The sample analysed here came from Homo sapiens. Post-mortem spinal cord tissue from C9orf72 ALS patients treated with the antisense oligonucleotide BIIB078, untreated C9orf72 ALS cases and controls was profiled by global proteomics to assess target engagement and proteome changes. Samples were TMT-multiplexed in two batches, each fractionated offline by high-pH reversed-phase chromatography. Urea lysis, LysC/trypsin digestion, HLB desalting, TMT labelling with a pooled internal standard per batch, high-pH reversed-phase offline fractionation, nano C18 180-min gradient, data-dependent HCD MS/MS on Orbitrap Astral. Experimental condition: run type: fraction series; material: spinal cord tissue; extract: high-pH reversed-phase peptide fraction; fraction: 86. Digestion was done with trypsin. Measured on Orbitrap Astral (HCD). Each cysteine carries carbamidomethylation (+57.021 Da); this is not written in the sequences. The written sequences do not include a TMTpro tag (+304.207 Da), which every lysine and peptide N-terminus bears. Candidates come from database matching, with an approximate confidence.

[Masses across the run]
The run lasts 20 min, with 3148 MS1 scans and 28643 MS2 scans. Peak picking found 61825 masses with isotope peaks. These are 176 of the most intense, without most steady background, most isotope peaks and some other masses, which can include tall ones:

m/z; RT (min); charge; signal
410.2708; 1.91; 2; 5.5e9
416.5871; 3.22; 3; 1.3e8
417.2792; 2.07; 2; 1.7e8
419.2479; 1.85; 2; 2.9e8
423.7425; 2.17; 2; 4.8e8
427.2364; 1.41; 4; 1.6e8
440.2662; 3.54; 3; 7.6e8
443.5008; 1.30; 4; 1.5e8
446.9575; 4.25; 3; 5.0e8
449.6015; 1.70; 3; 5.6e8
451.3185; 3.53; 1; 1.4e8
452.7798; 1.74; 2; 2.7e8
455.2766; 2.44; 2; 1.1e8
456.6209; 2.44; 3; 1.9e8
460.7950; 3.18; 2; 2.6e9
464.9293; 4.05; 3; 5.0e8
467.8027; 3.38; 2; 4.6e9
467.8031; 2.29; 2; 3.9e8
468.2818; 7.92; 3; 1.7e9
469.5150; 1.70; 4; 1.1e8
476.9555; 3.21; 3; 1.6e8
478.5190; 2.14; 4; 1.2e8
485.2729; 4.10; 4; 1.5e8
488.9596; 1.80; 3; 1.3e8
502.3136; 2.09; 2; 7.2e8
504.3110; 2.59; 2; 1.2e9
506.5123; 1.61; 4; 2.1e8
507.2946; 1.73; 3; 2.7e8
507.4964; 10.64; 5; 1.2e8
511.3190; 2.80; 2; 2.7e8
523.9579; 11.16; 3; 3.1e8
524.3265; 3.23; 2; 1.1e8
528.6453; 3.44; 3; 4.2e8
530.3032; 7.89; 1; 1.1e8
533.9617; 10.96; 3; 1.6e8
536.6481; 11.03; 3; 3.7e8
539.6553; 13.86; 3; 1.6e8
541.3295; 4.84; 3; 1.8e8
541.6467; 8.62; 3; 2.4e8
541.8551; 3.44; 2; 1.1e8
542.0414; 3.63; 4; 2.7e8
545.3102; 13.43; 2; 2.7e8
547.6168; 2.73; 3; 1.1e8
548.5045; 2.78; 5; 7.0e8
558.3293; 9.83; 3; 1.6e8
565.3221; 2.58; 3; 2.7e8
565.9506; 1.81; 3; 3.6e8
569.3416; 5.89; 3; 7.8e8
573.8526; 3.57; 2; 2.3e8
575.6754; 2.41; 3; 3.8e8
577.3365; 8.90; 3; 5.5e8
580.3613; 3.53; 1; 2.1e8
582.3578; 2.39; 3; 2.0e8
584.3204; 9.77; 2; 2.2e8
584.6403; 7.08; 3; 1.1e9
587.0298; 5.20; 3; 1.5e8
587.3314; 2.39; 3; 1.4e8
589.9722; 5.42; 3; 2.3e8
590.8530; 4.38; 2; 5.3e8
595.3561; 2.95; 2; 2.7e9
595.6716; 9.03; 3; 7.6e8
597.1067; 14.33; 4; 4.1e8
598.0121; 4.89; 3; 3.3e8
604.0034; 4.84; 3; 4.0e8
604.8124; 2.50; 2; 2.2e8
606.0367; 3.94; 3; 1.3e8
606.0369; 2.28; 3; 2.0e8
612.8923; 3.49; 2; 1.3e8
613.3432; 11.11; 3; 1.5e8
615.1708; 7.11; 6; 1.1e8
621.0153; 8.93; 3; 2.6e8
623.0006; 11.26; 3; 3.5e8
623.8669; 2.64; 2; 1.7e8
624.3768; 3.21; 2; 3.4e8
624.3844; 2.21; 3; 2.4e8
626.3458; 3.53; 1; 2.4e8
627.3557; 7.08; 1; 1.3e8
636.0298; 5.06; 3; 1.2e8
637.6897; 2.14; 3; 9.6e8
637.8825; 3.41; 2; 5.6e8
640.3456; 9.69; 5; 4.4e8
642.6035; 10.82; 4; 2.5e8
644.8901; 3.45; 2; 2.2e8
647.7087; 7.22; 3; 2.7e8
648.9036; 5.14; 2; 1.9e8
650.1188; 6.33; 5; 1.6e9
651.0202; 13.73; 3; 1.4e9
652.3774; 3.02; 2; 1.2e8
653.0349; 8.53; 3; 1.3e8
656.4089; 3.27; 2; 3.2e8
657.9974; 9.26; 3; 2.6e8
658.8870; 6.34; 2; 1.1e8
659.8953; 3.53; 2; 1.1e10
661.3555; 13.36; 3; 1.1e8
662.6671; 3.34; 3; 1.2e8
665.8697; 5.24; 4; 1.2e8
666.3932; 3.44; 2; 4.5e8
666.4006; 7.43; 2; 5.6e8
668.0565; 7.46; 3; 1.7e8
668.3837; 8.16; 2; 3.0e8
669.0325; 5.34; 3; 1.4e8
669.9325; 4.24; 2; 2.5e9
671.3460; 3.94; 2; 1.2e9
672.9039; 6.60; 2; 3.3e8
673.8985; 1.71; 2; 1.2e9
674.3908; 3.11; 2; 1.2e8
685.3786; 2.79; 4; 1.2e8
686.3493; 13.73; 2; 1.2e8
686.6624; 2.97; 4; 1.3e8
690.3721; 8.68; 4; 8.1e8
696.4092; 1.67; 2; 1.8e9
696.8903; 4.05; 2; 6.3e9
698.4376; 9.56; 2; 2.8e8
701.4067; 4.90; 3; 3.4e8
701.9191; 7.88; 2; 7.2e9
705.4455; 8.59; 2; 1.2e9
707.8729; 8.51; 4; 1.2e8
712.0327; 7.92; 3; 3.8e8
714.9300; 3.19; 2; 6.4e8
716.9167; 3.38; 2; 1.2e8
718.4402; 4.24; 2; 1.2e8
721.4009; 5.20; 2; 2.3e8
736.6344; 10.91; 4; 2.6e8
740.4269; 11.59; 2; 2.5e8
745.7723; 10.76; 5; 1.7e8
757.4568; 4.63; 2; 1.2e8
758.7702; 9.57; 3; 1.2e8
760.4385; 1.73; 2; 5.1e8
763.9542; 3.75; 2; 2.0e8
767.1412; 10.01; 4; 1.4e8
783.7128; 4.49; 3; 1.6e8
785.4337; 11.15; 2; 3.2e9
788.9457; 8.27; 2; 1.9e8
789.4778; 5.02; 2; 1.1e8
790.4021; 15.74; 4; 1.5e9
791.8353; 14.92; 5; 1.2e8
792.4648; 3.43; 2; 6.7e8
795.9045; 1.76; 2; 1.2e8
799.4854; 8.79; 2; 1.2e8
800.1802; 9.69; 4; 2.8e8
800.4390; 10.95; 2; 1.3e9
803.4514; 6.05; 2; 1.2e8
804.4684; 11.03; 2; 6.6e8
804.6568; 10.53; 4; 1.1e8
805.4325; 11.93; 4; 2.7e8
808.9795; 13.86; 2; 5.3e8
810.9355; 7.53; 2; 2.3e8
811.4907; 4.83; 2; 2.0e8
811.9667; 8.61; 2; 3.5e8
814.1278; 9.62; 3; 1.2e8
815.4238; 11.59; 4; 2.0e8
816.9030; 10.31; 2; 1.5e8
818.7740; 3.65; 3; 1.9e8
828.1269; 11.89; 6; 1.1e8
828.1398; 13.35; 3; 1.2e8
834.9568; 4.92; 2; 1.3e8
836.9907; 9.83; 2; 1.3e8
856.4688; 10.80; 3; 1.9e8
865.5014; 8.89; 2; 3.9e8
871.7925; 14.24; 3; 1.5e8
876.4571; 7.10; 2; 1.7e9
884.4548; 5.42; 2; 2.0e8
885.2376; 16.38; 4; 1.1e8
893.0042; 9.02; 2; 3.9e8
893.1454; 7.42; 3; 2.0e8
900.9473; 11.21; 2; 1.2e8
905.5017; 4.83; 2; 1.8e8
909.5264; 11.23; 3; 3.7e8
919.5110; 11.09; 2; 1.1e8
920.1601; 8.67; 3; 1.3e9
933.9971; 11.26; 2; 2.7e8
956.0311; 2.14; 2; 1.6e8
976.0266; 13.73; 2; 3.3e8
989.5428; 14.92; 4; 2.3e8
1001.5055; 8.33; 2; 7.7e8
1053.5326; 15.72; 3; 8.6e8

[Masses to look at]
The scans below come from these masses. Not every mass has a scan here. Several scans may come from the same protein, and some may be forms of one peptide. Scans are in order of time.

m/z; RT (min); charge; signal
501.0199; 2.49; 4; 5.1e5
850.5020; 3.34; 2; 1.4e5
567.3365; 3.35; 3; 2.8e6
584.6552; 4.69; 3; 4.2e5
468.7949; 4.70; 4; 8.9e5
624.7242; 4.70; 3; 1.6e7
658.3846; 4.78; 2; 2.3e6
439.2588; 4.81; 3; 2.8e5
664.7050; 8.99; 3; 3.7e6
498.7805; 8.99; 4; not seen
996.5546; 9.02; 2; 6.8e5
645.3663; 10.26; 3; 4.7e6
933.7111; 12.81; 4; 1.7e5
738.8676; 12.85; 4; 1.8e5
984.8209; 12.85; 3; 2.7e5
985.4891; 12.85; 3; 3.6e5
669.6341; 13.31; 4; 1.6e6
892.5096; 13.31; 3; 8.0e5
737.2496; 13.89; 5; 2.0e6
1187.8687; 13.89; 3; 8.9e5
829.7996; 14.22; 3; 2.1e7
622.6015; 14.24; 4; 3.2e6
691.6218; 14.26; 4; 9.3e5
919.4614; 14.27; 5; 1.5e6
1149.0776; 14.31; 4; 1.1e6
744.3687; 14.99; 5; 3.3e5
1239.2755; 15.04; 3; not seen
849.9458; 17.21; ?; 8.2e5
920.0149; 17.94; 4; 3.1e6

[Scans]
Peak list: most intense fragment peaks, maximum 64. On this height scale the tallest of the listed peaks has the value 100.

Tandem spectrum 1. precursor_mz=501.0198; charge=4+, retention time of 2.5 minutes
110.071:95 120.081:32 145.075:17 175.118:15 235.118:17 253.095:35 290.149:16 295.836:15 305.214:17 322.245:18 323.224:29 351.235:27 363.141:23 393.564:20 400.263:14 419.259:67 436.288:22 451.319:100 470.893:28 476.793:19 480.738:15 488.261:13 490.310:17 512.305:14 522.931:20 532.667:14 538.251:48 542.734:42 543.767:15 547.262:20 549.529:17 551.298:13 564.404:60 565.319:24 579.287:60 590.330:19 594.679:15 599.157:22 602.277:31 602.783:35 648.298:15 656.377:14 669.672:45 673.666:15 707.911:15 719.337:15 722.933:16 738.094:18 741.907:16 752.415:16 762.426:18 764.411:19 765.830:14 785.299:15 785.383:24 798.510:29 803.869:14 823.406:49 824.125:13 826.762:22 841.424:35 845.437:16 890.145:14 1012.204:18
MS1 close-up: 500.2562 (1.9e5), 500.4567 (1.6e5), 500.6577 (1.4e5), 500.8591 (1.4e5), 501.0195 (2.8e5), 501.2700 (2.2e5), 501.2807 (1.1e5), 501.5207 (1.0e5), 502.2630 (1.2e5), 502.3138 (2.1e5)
Interpretation: NCPFHDQPHLK
Confidence: firm
Source protein: Cystatin-C (CST3, P01034)
Peak assignments: 110.071 imm. H, 120.081 imm. F, 235.118 internal PH, 253.095 internal HD, 305.214 whole tag, 351.235 y3^2+, 393.564 y7^3+, 419.259 b1, 451.319 y1, 480.738 b5^2+, 512.305 y6-18^2+, 538.251 b6^2+, 551.298 a2, 564.404 y2, 579.287 b2, 602.277 b7^2+, 602.783 b7^2+ iso1, 719.337 b9^2+, 798.510 y4, 823.406 b4

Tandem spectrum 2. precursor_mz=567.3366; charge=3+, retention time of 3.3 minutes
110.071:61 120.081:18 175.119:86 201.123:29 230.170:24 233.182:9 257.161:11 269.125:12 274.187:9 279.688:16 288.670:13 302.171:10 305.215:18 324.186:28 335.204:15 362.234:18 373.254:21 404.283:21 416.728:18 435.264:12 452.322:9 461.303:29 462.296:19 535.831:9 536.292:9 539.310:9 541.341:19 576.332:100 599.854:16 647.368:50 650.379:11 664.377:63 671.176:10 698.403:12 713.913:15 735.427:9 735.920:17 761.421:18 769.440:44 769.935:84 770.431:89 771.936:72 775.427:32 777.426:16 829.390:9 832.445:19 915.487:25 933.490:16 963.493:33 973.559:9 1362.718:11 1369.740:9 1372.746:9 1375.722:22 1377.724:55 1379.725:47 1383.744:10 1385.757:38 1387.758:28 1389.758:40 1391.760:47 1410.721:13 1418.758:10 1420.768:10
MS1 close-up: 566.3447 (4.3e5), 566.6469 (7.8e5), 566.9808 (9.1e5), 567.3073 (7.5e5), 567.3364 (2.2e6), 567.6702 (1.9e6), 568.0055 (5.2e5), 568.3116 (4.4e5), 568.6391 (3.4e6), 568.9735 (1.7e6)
Interpretation: KGEFQEVVR
Confidence: firm
Source protein: Transducin beta-like protein 2 (TBL2, Q9Y4P3)
Peak assignments: 120.081 imm. F, 175.119 y1, 257.161 y2-17, 274.187 y2, 305.215 whole tag, 373.254 y3, 462.296 b3^2+, 535.831 b4^2+, 599.854 b5^2+, 664.377 b6^2+, 713.913 b7^2+, 777.426 y6, 963.493 y8

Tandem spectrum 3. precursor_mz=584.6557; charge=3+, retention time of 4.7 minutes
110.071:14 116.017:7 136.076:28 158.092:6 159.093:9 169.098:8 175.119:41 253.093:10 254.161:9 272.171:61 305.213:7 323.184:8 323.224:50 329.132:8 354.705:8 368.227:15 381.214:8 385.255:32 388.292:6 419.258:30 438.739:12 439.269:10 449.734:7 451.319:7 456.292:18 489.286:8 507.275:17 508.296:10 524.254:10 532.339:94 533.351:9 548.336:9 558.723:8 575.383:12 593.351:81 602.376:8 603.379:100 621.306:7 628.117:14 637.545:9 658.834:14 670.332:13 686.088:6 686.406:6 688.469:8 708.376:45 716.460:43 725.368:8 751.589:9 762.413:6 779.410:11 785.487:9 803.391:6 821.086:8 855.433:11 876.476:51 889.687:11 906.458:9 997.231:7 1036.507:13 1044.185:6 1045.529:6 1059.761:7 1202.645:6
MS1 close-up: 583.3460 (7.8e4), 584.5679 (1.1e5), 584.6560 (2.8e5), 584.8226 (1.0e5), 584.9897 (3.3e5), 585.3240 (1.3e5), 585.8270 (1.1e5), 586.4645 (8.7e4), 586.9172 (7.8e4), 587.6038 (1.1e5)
Interpretation: NLALCPAN(+0.98)HAPLR
Confidence: firm
Source protein: Catenin beta-1 (CTNNB1, P35222)
Peak assignments: 110.071 imm. H, 158.092 y1-17, 169.098 internal PA, 175.119 y1, 253.093 internal N(+0.98)H, 305.213 whole tag, 368.227 y3-17, 385.255 y3, 419.258 b1, 438.739 y8^2+, 439.269 y4-17, 456.292 y4, 532.339 b2, 575.383 a3, 593.351 y5, 603.379 b3, 658.834 y12-17^2+, 688.469 a4, 708.376 y6, 716.460 b4, 779.410 y7, 876.476 y8, 1036.507 y9

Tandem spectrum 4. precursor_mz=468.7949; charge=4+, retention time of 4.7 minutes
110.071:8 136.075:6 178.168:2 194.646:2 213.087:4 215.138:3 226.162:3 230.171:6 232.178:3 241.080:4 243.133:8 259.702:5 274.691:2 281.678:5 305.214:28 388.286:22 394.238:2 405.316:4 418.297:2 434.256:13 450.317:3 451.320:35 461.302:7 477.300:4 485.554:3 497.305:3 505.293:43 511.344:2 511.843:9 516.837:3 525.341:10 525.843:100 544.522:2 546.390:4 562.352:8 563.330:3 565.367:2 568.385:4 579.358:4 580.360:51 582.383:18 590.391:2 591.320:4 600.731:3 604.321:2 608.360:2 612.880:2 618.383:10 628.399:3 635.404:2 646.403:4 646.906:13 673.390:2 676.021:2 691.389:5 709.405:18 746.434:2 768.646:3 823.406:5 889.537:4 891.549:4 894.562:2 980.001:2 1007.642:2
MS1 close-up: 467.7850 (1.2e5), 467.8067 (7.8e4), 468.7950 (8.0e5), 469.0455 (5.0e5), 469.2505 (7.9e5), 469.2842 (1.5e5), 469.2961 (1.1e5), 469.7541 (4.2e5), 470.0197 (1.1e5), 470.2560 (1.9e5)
Interpretation: EALKLEEK
Confidence: firm
Source protein: Complement C3 (C3, P01024)
Peak assignments: 215.138 internal LE-28, 226.162 y1^2+, 243.133 internal LE, 281.678 y2-18^2+, 305.214 whole tag, 434.256 b1, 451.320 y1, 477.300 a2, 505.293 b2, 516.837 b4-18^2+, 525.843 b4^2+, 546.390 internal LK, 562.352 y2-18, 563.330 y2-17, 580.360 y2, 582.383 b5^2+, 618.383 b3, 646.906 b6^2+, 691.389 y3-18, 709.405 y3

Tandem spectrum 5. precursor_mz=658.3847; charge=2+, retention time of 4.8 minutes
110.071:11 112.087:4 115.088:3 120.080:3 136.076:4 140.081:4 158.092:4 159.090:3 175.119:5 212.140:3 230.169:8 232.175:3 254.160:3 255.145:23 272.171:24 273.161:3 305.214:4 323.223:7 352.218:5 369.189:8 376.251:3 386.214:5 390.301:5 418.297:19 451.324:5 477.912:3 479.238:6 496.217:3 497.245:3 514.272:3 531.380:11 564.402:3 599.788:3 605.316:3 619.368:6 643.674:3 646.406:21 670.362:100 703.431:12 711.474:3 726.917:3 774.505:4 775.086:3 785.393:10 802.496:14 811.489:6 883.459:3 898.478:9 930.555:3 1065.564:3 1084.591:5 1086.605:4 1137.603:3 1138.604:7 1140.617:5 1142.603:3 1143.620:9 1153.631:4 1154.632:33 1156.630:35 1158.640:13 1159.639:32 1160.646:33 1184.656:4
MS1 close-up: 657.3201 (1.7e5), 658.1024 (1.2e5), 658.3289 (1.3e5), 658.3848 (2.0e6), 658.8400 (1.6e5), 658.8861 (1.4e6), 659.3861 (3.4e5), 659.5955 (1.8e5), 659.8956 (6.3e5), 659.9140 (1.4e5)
Interpretation: LLDGVQNPR
Confidence: firm
Source protein: Complement C3 (C3, P01024)
Peak assignments: 112.087 imm. R-17, 158.092 y1-17, 175.119 y1, 254.160 y2-18, 255.145 y2-17, 272.171 y2, 305.214 whole tag, 369.189 y3-17, 386.214 y3, 390.301 a1, 418.297 b1, 497.245 y4-17, 514.272 y4, 531.380 b2, 646.406 b3, 670.362 y6, 703.431 b4, 774.505 a5, 785.393 y7, 802.496 b5, 898.478 y8, 930.555 b6

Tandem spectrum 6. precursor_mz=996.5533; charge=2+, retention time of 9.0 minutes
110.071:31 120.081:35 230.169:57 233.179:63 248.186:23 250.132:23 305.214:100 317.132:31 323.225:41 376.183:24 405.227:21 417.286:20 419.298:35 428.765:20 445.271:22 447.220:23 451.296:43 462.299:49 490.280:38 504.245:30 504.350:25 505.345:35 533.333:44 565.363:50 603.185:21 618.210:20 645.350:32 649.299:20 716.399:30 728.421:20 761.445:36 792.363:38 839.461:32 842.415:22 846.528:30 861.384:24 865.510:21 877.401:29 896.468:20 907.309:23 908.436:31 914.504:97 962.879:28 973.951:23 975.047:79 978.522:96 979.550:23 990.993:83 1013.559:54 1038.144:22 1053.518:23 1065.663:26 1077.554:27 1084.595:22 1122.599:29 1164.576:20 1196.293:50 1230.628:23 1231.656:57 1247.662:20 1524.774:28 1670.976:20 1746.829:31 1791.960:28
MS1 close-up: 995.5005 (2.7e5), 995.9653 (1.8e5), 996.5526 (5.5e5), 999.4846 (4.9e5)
Interpretation: R(+0.98)ALDFAVGEYNK
Confidence: good
Source protein: Cystatin-C (CST3, P01034)
Peak assignments: 120.081 imm. F, 305.214 whole tag, 376.183 internal LDF, 447.220 internal ALDF, 462.299 b1, 490.280 b6^2+, 505.345 a2, 533.333 b2, 565.363 y2, 728.421 y3, 761.445 b4, 839.461 y4-18, 896.468 y5-18, 914.504 y5, 979.550 b6, 1013.559 y6, 1084.595 y7, 1231.656 y8, 1247.662 b9-17, 1524.774 b11-17

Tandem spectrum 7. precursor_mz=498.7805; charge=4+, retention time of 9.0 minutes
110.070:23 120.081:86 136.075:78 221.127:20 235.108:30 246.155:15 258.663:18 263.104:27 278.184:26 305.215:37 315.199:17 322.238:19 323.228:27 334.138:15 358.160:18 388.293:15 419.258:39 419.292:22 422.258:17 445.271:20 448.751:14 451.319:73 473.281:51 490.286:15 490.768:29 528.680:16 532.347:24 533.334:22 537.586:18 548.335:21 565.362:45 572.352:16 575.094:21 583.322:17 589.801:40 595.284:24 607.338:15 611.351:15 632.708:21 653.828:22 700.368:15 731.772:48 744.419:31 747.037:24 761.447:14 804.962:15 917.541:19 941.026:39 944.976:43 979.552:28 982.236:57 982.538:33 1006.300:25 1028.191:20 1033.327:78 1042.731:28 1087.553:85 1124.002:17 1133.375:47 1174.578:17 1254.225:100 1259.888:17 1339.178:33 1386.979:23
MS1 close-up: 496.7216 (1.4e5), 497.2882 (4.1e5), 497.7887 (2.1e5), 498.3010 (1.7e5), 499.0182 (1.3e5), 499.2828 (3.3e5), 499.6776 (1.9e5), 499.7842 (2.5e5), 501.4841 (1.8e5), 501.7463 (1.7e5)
Interpretation: R(+0.98)ALDFAVGEYNK
Confidence: tentative
Source protein: Cystatin-C (CST3, P01034), if the peptide is right
Peak assignments: 120.081 imm. F, 136.075 imm. Y, 305.215 whole tag, 315.199 b3-17^2+, 334.138 internal DFA, 451.319 y1, 533.334 b2, 548.335 y2-17, 565.362 y2, 744.419 b4-17, 761.447 b4, 979.552 b6

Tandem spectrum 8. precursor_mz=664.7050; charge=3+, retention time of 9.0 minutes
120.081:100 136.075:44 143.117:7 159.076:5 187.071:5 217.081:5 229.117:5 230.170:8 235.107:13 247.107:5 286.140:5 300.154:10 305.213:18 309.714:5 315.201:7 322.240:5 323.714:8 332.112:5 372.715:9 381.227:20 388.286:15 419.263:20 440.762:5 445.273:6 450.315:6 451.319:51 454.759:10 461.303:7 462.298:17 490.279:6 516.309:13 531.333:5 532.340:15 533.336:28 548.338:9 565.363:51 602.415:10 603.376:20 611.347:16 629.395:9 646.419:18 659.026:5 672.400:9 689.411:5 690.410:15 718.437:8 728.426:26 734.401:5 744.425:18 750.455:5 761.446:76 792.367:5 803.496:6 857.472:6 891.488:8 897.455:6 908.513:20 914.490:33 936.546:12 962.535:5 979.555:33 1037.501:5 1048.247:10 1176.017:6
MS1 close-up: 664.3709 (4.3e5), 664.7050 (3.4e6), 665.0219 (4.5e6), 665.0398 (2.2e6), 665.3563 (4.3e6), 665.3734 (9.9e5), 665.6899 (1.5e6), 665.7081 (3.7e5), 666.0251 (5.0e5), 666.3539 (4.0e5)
The same neutral mass as scan 6, in a different charge state and at about the same time. The peaks in common include scan 6's b1, b2, b4, b6, b6^2+, y2, y3 and y5.
Interpretation: R(+0.98)ALDFAVGEYNK
Confidence: good
Source protein: Cystatin-C (CST3, P01034)
Peak assignments: 120.081 imm. F, 136.075 imm. Y, 159.076 internal GE-28, 187.071 internal GE, 229.117 internal LD, 286.140 internal VGE, 300.154 internal ALD, 305.213 whole tag, 315.201 b3-17^2+, 323.714 b3^2+, 372.715 b4-17^2+, 381.227 b4^2+, 451.319 y1, 454.759 b5^2+, 462.298 b1, 490.279 b6^2+, 516.309 b2-17, 533.336 b2, 548.338 y2-17, 565.363 y2, 629.395 b3-17, 646.419 b3, 659.026 precursor-17^3+, 728.426 y3, 744.425 b4-17, 761.446 b4, 857.472 y4, 891.488 b5-17, 897.455 y5-17, 908.513 b5, 914.490 y5, 979.555 b6

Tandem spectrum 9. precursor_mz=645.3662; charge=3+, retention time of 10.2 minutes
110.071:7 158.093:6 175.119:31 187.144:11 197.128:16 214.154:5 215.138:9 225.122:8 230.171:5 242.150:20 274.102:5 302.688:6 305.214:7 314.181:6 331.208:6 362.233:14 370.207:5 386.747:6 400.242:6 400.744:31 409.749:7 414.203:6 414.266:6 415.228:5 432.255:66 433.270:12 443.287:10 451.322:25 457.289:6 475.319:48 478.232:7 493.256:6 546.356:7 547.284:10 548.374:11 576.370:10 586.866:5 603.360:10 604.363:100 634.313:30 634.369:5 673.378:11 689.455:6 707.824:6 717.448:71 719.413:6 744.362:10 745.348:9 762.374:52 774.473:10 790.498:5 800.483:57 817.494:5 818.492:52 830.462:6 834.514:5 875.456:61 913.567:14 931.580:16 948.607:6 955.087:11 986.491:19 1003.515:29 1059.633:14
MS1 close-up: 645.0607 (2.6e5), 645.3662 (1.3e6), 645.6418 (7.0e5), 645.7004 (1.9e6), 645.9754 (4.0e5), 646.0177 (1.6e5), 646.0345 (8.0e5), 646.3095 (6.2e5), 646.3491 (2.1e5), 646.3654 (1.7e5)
Interpretation: GIELTLQIQSDTGVR
Confidence: firm
Source protein: Serine hydroxymethyltransferase, cytosolic (SHMT1, P34896)
Peak assignments: 158.093 y1-17, 175.119 y1, 187.144 internal LT-28, 197.128 internal LT-18, 214.154 internal LQ-28, 215.138 internal LT, 242.150 internal LQ, 274.102 internal DTG, 305.214 whole tag, 314.181 y3-17, 331.208 y3, 362.233 b1, 370.207 internal QIQ, 415.228 y4-17, 432.255 y4, 475.319 b2, 493.256 y9-18^2+, 547.284 y5, 576.370 a3, 604.363 b3, 634.313 y6, 689.455 a4, 717.448 b4, 744.362 y7-18, 745.348 y7-17, 762.374 y7, 790.498 a5, 800.483 b5-18, 818.492 b5, 875.456 y8, 913.567 b6-18, 931.580 b6, 986.491 y9-17, 1003.515 y9, 1059.633 b7

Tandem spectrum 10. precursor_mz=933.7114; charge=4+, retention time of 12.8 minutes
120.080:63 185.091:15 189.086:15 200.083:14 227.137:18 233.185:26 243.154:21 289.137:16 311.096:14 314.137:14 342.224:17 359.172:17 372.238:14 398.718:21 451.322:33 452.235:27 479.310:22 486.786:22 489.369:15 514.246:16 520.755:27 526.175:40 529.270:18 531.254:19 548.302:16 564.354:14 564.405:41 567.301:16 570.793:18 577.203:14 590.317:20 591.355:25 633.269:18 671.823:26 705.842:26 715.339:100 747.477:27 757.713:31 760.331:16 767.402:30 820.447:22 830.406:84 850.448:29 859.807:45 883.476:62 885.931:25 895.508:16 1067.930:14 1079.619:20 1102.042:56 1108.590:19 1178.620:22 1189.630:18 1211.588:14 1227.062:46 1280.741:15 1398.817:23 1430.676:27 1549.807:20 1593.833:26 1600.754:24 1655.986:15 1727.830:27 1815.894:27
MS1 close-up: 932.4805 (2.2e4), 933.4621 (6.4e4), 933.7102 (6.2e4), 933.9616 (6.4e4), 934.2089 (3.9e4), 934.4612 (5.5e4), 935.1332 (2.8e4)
Interpretation: YRGDQDATMSILDISM(+15.99)MTGFAPDTDDLK
Confidence: tentative
Not ruled out: YRGDQDATMSILDISMM(+15.99)TGFAPDTDDLK (tentative)
Too few site-determining ions to place the modification firmly.
Source protein: Complement C3 (C3, P01024)
Peak assignments, assuming the first: 120.080 imm. F, 314.137 internal PDT, 398.718 b4^2+, 451.322 y1, 564.405 y2, 671.823 b9^2+, 715.339 b10^2+, 885.931 b13^2+, 895.508 y5, 1178.620 y8, 1211.588 b8

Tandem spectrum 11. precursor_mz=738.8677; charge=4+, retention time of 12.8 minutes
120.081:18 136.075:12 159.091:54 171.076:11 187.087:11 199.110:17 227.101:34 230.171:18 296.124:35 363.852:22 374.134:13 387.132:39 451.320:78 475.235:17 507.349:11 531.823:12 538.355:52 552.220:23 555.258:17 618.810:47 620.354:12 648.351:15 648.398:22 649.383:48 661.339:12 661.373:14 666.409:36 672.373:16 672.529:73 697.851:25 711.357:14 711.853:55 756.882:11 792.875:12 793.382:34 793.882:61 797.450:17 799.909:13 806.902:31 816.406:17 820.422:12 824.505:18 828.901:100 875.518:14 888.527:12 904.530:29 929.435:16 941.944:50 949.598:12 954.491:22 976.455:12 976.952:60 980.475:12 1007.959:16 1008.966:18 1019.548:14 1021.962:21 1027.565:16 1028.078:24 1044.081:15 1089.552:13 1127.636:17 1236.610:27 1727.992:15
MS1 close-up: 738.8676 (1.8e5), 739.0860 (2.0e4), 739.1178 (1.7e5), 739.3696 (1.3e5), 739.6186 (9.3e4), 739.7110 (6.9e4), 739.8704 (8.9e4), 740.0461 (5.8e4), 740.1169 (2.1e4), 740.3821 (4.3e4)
Interpretation: DDRDSPVFWYAPECLMQSK
Confidence: firm
Source protein: Tyrosine-protein kinase JAK1 (JAK1, P23458)
Peak assignments: 120.081 imm. F, 136.075 imm. Y, 159.091 imm. W, 227.101 internal PE, 387.132 internal PEC, 451.320 y1, 538.355 y2, 618.810 b8^2+, 648.398 y3-18, 649.383 y3-17, 666.409 y3, 711.853 b9^2+, 756.882 y10-18^2+, 793.382 b10^2+, 793.882 b10^2+ iso1, 797.450 y4, 828.901 b11^2+, 941.944 b13^2+, 1021.962 b14^2+, 1089.552 b7, 1236.610 b8

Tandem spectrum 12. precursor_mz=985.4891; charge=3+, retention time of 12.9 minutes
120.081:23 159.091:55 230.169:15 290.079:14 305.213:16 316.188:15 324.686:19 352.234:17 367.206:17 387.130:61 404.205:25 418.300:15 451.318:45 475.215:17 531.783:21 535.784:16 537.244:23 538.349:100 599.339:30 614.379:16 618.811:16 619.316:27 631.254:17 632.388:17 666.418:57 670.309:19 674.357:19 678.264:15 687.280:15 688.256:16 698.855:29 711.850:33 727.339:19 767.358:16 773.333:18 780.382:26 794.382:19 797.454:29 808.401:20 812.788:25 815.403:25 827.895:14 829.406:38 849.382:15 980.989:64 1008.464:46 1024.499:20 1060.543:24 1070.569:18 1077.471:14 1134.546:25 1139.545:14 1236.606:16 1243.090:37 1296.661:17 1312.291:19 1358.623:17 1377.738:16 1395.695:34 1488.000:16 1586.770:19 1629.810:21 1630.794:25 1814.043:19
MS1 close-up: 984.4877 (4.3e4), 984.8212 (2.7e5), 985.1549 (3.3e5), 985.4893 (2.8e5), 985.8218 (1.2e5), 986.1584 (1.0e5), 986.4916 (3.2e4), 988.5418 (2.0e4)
Interpretation: DDRDSPVFWYAPECLMQSK with an M+2 precursor
Confidence: good
Source protein: Tyrosine-protein kinase JAK1 (JAK1, P23458)
Peak assignments: 120.081 imm. F, 159.091 imm. W, 305.213 whole tag, 387.130 internal PEC, 451.318 y1, 535.784 y6^2+, 538.349 y2, 618.811 b8^2+, 619.316 b8^2+ iso1, 631.254 internal PECLM, 666.418 y3, 711.850 b9^2+, 797.454 y4, 1070.569 y6, 1236.606 b8, 1296.661 y8

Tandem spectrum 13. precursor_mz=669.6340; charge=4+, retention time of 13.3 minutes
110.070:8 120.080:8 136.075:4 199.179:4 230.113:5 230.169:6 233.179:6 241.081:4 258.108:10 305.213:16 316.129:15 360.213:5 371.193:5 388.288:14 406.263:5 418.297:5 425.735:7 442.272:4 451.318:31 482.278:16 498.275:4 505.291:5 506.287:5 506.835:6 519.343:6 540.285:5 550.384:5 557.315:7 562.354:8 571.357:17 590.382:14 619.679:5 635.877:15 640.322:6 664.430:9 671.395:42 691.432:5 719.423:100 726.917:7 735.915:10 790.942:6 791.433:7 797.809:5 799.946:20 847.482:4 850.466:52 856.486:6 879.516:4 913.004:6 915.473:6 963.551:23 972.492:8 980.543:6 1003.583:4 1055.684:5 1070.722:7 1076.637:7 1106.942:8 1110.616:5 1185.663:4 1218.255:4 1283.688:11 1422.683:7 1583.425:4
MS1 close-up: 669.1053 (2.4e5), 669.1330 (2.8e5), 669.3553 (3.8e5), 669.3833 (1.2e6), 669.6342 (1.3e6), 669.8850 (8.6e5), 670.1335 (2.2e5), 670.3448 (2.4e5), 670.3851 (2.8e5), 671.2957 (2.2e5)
Interpretation: TLAEMLLQEAEEEKK with an M+1 precursor
Confidence: firm
Source protein: Olfactomedin-like protein 1 (OLFML1, Q6UWY5)
Peak assignments: 230.113 internal QE-28, 258.108 internal QE, 305.213 whole tag, 371.193 internal LQE, 406.263 b1, 451.318 y1, 506.835 y3^2+, 519.343 b2, 562.354 y4-18^2+, 571.357 y4^2+, 590.382 b3, 635.877 y5^2+, 671.395 y6^2+, 691.432 a4, 719.423 b4, 726.917 y7-18^2+, 735.915 y7^2+, 790.942 y8-18^2+, 791.433 y8-17^2+, 799.946 y8^2+, 847.482 y9-18^2+, 850.466 b5, 856.486 y9^2+, 963.551 b6, 1076.637 b7

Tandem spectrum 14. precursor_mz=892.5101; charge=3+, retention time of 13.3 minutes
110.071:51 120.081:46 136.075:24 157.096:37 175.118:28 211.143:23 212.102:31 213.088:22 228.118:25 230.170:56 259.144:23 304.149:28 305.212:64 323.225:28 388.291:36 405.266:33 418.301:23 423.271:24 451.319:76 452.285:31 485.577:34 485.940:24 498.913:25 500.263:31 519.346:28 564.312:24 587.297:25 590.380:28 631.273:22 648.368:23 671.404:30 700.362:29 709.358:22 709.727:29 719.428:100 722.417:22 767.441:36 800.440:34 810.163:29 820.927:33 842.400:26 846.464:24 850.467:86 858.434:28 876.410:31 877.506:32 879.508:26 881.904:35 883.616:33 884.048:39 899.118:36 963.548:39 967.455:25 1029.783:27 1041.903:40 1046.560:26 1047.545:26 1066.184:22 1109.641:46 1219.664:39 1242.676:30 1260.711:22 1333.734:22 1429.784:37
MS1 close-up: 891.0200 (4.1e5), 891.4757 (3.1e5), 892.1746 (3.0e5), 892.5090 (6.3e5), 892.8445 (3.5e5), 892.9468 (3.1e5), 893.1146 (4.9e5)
Interpretation: TLAEMLLQEAEEEKK with an M+1 precursor
Confidence: firm
Source protein: Olfactomedin-like protein 1 (OLFML1, Q6UWY5)
Peak assignments: 305.212 whole tag, 451.319 y1, 519.346 b2, 590.380 b3, 671.404 y6^2+, 719.428 b4, 850.467 b5, 883.616 y2, 963.548 b6, 1333.734 b9

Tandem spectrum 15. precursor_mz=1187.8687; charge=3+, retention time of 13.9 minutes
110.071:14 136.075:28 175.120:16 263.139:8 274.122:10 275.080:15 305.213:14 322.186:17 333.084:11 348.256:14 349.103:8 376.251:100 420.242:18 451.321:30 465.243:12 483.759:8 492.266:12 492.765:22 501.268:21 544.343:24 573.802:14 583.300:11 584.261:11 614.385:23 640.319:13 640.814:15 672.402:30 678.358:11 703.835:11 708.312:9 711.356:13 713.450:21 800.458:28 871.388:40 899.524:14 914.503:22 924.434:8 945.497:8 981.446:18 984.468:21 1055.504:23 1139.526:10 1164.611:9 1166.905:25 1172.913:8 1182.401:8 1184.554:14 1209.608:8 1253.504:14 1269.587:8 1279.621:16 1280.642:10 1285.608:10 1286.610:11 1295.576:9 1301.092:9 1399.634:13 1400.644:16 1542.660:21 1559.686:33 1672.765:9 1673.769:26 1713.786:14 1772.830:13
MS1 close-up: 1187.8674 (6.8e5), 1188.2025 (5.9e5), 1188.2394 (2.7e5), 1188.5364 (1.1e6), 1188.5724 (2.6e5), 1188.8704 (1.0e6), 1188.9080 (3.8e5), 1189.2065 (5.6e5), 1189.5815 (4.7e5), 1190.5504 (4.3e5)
Interpretation: APAQQNSYDCGMYVICNTEALCQNFFR
Confidence: firm
Source protein: Sentrin-specific protease 8 (SENP8, Q96LD8)
Peak assignments: 136.075 imm. Y, 175.120 y1, 263.139 internal YV, 274.122 internal IC, 275.080 internal CN, 305.213 whole tag, 322.186 y2, 333.084 internal DCG, 348.256 a1, 349.103 internal CGM, 376.251 b1, 544.343 b3, 583.300 y4, 584.261 y9-17^2+, 672.402 b4, 711.356 y5, 800.458 b5, 871.388 y6, 914.503 b6, 984.468 y7, 1055.504 y8, 1164.611 b8, 1184.554 y9, 1279.621 b9, 1285.608 y10, 1286.610 y10 iso1, 1399.634 y11, 1400.644 y11 iso1, 1542.660 y12-17, 1559.686 y12, 1672.765 y13

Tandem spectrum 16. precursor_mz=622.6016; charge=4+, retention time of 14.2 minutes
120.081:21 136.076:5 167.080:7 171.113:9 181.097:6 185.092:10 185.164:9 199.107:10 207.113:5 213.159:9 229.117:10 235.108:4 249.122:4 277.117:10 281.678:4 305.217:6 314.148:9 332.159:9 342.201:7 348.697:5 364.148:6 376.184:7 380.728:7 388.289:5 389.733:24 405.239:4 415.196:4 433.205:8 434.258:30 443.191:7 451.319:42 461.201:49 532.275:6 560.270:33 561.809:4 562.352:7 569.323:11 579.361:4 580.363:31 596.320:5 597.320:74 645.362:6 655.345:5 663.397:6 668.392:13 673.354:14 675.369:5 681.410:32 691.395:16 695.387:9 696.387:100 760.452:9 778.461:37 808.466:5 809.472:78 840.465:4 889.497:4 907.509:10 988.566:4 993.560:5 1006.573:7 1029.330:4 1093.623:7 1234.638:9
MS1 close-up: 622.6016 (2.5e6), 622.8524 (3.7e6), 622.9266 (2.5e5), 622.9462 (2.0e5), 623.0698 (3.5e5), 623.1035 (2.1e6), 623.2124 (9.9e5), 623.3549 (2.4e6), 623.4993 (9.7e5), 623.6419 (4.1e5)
Interpretation: EYVLPSFEVIVEPTEK
Confidence: firm
Source protein: Complement C3 (C3, P01024)
Peak assignments: 120.081 imm. F, 136.076 imm. Y, 167.080 internal PS-18, 171.113 internal PT-28, 181.097 internal PT-18, 185.092 internal PS, 185.164 internal VL-28, 199.107 internal PT, 207.113 internal SF-28, 213.159 internal VL, 229.117 internal EV, 235.108 internal SF, 249.122 internal FE-28, 277.117 internal FE, 281.678 y2-18^2+, 305.217 whole tag, 314.148 internal PSF-18, 332.159 internal PSF, 342.201 internal EVI, 364.148 internal SFE, 376.184 internal FEV, 380.728 y4-18^2+, 389.733 y4^2+, 434.258 b1, 451.319 y1, 461.201 internal PSFE, 560.270 internal PSFEV, 562.352 y2-18, 569.323 a2, 580.363 y2, 597.320 b2, 663.397 y3-18, 668.392 a3, 673.354 internal PSFEVI, 681.410 y3, 696.387 b3, 760.452 y4-18, 778.461 y4, 809.472 b4, 889.497 y5-18, 907.509 y5, 988.566 y6-18, 993.560 b6, 1006.573 y6

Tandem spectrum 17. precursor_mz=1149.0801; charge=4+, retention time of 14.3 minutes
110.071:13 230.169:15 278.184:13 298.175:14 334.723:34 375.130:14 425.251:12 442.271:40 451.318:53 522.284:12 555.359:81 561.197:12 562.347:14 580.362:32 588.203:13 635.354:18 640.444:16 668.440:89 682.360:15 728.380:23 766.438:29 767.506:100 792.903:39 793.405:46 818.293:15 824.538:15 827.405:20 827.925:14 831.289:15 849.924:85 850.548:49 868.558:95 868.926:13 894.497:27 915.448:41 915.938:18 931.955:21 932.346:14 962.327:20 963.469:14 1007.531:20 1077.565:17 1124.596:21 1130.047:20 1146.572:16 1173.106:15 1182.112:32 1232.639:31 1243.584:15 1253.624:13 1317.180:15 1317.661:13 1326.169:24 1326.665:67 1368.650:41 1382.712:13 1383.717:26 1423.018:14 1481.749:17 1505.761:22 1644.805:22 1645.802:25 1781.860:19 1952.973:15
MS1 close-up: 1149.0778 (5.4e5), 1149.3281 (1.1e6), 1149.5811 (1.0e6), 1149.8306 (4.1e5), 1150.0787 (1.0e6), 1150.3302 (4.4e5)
Interpretation: HLIVTPSGCGEQ(+0.98)NMIGMTPTVIAVHYLDETEQWEK
Confidence: fair
Not ruled out: HLIVTPSGCGEQN(+0.98)MIGMTPTVIAVHYLDETEQWEK (speculative)
Source protein: Complement C3 (C3, P01024)
Peak assignments, assuming the first: 110.071 imm. H, 278.184 b2^2+, 298.175 internal VTP, 334.723 b3^2+, 375.130 internal Q(+0.98)NM, 442.271 b1, 451.318 y1, 555.359 b2, 562.347 y2-18, 580.362 y2, 588.203 internal PSGCGE, 635.354 b9^2+, 640.444 a3, 668.440 b3, 728.380 b11^2+, 766.438 y3, 767.506 b4, 792.903 b12^2+, 793.405 b12^2+ iso1, 849.924 b13^2+, 850.548 b5-18, 868.558 b5, 894.497 y4, 915.448 b14^2+, 931.955 y12-18^2+, 963.469 b15-17^2+, 1124.596 y6, 1173.106 y17-17^2+, 1253.624 y7, 1317.180 y20-18^2+, 1317.661 y20-17^2+, 1326.169 y20^2+, 1326.665 y20^2+ iso1, 1368.650 y8, 1382.712 y21^2+, 1481.749 y9, 1644.805 y10, 1645.802 y10 iso1, 1781.860 y11

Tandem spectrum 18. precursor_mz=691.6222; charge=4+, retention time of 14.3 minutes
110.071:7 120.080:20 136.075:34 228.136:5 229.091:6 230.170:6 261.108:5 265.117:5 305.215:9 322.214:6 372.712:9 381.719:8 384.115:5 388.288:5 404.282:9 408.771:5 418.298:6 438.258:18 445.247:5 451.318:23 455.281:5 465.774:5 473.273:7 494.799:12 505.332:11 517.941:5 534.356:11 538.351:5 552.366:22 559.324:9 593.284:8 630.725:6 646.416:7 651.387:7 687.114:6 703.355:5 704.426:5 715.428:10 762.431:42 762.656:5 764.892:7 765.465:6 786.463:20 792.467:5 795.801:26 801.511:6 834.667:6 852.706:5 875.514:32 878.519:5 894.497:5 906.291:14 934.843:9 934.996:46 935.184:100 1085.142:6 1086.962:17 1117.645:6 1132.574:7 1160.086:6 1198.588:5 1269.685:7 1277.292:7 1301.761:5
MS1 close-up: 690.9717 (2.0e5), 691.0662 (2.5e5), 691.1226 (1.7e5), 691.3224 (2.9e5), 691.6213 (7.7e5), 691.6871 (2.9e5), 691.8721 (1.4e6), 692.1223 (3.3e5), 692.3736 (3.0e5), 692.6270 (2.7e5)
Interpretation: VTEQLIEAINNGDFEAYTK
Confidence: firm
Source protein: Calcium/calmodulin-dependent protein kinase type II subunit delta (CAMK2D, Q13557)
Peak assignments: 120.080 imm. F, 136.075 imm. Y, 305.215 whole tag, 404.282 b1, 451.318 y1, 505.332 b2, 534.356 y2-18, 552.366 y2, 687.114 precursor-18^4+, 715.428 y3, 762.431 b4, 786.463 y4, 875.514 b5, 1117.645 b7, 1301.761 b9

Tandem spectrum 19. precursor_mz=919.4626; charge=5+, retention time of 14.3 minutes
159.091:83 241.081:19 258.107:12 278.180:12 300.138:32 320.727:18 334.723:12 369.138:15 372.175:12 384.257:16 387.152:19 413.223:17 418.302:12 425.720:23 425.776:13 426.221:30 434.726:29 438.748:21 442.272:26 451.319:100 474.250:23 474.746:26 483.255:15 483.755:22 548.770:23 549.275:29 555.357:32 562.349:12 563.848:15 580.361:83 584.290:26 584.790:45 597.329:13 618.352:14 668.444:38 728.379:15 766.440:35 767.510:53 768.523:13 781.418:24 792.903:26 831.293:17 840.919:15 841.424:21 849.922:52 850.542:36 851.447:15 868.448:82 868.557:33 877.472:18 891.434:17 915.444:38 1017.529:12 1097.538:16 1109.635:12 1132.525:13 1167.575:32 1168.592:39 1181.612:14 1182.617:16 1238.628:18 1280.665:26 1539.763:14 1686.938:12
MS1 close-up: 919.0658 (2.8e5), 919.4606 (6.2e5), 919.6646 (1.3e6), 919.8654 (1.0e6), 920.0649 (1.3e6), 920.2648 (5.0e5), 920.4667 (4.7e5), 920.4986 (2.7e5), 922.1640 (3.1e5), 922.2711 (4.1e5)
Interpretation: HLIVTPSGCGEQ(+0.98)NMIGMTPTVIAVHYLDETEQWEK
Confidence: fair
Not ruled out: HLIVTPSGCGEQN(+0.98)MIGMTPTVIAVHYLDETEQWEK (speculative)
Too few site-determining ions to place the modification firmly.
Source protein: Complement C3 (C3, P01024)
Peak assignments, assuming the first: 159.091 imm. W, 258.107 internal EQ, 278.180 b2^2+, 334.723 b3^2+, 384.257 b4^2+, 425.776 b5-18^2+, 438.748 y4-18^2+, 442.272 b1, 451.319 y1, 555.357 b2, 562.349 y2-18, 580.361 y2, 668.444 b3, 728.379 b11^2+, 766.440 y3, 767.510 b4, 792.903 b12^2+, 840.919 b13-18^2+, 841.424 b13-18^2+ iso1, 849.922 b13^2+, 850.542 b5-18, 868.557 b5, 877.472 y4-17, 891.434 y11^2+, 915.444 b14^2+, 1181.612 y17^2+

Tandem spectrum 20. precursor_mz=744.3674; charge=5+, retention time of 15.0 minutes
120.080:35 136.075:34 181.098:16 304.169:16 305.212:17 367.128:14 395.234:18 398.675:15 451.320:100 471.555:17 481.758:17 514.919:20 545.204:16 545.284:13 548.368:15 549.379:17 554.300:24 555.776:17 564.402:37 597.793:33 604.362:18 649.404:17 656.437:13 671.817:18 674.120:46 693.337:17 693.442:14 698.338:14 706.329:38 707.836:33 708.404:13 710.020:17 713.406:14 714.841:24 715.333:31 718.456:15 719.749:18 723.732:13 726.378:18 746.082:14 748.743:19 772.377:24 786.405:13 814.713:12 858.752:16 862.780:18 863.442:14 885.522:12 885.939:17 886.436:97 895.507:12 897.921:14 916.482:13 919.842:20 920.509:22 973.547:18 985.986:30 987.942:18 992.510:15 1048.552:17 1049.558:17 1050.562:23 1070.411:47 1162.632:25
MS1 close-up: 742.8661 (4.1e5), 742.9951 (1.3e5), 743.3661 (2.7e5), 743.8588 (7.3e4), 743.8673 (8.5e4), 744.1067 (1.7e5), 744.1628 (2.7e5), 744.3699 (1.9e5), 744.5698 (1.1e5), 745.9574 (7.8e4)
Interpretation: YRGDQDATMSILDISMMTGFAPDTDDLK with an M+2 precursor
Confidence: good
Source protein: Complement C3 (C3, P01024)
Peak assignments: 120.080 imm. F, 136.075 imm. Y, 305.212 whole tag, 451.320 y1, 545.284 y7-18^2+, 554.300 y7^2+, 555.776 b7^2+, 564.402 y2, 597.793 b8-17^2+, 671.817 b9^2+, 706.329 b10-18^2+, 715.333 b10^2+, 885.939 b13^2+, 886.436 b13^2+ iso1, 895.507 y5, 985.986 b15^2+, 992.510 y6-18

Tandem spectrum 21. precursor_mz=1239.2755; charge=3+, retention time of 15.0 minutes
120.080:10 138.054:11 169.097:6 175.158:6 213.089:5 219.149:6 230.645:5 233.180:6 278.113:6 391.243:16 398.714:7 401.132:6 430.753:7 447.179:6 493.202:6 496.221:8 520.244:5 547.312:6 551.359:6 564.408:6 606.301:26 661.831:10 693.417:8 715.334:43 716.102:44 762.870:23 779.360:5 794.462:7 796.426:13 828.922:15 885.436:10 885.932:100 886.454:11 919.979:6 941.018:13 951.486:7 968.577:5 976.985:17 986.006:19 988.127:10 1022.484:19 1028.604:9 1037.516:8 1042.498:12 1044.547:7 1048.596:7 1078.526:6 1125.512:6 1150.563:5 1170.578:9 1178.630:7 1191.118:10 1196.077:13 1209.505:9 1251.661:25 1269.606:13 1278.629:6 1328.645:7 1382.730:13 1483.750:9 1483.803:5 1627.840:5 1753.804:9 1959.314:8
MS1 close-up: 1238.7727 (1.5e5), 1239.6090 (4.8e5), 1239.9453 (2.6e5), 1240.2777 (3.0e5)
Interpretation: YRGDQDATMSILDISMMTGFAPDTDDLK
Confidence: good
Source protein: Complement C3 (C3, P01024)
Peak assignments: 120.080 imm. F, 169.097 internal AP, 213.089 internal PD, 398.714 b4^2+, 564.408 y2, 606.301 b8^2+, 715.334 b10^2+, 762.870 b11-18^2+, 794.462 y4, 796.426 b4, 885.932 b13^2+, 976.985 b15-18^2+, 986.006 b15^2+, 1022.484 b6-17, 1042.498 b16-18^2+, 1078.526 y17-18^2+, 1178.630 y8, 1196.077 b19^2+, 1269.606 b20^2+, 1382.730 y10, 1483.750 y11, 1753.804 b13-17

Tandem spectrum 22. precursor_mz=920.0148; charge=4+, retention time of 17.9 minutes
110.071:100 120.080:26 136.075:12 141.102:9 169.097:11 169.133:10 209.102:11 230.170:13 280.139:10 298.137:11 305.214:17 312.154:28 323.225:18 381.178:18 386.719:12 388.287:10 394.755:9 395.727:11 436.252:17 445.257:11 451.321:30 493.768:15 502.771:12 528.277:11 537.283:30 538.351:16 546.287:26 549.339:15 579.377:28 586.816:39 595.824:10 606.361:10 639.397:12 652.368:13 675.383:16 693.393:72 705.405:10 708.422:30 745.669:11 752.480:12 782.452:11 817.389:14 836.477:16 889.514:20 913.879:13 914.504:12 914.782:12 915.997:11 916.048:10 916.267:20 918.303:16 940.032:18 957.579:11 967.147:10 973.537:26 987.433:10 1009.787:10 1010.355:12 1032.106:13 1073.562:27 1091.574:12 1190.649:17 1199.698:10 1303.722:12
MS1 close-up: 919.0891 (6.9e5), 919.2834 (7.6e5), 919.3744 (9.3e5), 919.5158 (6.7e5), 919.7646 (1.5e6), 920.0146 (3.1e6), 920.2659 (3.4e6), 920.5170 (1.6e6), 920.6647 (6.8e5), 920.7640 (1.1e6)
Interpretation: MLGSPVDSVLFYAITTLHNLLLHQEGAK with an M+1 precursor
Confidence: firm
Source protein: Catenin beta-1 (CTNNB1, P35222)
Peak assignments: 110.071 imm. H, 120.080 imm. F, 136.075 imm. Y, 305.214 whole tag, 312.154 internal PVD, 436.252 b1, 451.321 y1, 549.339 b2, 579.377 y3, 606.361 b3, 675.383 b4-18, 693.393 b4, 705.405 y10-17^2+, 708.422 y4, 782.452 y11^2+, 836.477 y5, 889.514 b6, 940.032 y14^2+, 973.537 y6, 1032.106 y16^2+, 1073.562 b8-18, 1091.574 b8, 1190.649 b9, 1199.698 y8, 1303.722 b10

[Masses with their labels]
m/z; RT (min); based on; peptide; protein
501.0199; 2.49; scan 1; NCPFHDQPHLK; CST3
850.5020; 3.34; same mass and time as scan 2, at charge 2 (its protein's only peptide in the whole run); KGEFQEVVR; TBL2 (rests on one peptide)
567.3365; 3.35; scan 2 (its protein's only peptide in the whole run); KGEFQEVVR; TBL2 (rests on one peptide)
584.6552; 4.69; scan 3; NLALCPAN(+0.98)HAPLR; CTNNB1
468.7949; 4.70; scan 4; EALKLEEK; C3
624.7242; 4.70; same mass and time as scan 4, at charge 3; EALKLEEK; C3
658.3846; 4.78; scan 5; LLDGVQNPR; C3
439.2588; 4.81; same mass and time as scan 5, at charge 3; LLDGVQNPR; C3
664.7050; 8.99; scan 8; R(+0.98)ALDFAVGEYNK; CST3
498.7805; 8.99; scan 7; R(+0.98)ALDFAVGEYNK (only a guess); CST3, if the peptide is right
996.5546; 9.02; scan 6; R(+0.98)ALDFAVGEYNK; CST3
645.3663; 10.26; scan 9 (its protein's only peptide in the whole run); GIELTLQIQSDTGVR; SHMT1 (rests on one peptide)
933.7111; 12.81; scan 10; YRGDQDATMSILDISM(+15.99)MTGFAPDTDDLK (site uncertain); C3
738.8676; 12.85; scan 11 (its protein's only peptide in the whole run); DDRDSPVFWYAPECLMQSK; JAK1 (rests on one peptide)
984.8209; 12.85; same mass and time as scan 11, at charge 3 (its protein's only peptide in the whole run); DDRDSPVFWYAPECLMQSK; JAK1 (rests on one peptide)
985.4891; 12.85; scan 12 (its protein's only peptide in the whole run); DDRDSPVFWYAPECLMQSK with an M+2 precursor; JAK1 (rests on one peptide)
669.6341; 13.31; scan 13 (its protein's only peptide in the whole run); TLAEMLLQEAEEEKK with an M+1 precursor; OLFML1 (rests on one peptide)
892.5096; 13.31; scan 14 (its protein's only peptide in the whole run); TLAEMLLQEAEEEKK with an M+1 precursor; OLFML1 (rests on one peptide)
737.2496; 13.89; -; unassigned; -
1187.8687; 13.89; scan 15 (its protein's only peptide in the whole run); APAQQNSYDCGMYVICNTEALCQNFFR; SENP8 (rests on one peptide)
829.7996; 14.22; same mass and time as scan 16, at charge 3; EYVLPSFEVIVEPTEK; C3
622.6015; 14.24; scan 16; EYVLPSFEVIVEPTEK; C3
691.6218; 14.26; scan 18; VTEQLIEAINNGDFEAYTK; CAMK2D
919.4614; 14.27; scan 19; HLIVTPSGCGEQ(+0.98)NMIGMTPTVIAVHYLDETEQWEK (site uncertain); C3
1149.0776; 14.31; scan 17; HLIVTPSGCGEQ(+0.98)NMIGMTPTVIAVHYLDETEQWEK (uncertain); C3
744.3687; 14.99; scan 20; YRGDQDATMSILDISMMTGFAPDTDDLK with an M+2 precursor; C3
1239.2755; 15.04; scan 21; YRGDQDATMSILDISMMTGFAPDTDDLK; C3
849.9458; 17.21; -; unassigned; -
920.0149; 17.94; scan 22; MLGSPVDSVLFYAITTLHNLLLHQEGAK with an M+1 precursor; CTNNB1

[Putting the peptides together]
- Scans 1, 6 and 8: 2 peptides of Cystatin-C (CST3, P01034). These scans cover residues 51-62 and 108-118 of its 146 residues. Scan 7 may belong here too.
- Scans 3 and 22: 2 peptides of Catenin beta-1 (CTNNB1, P35222). These scans cover residues 243-270 and 516-528 of its 781 residues.
- Scans 4, 5, 10, 16, 17, 19, 20 and 21: 5 peptides of Complement C3 (C3, P01024). These scans cover residues 226-241, 307-315, 1002-1036, 1392-1419 and 1592-1599 of its 1663 residues.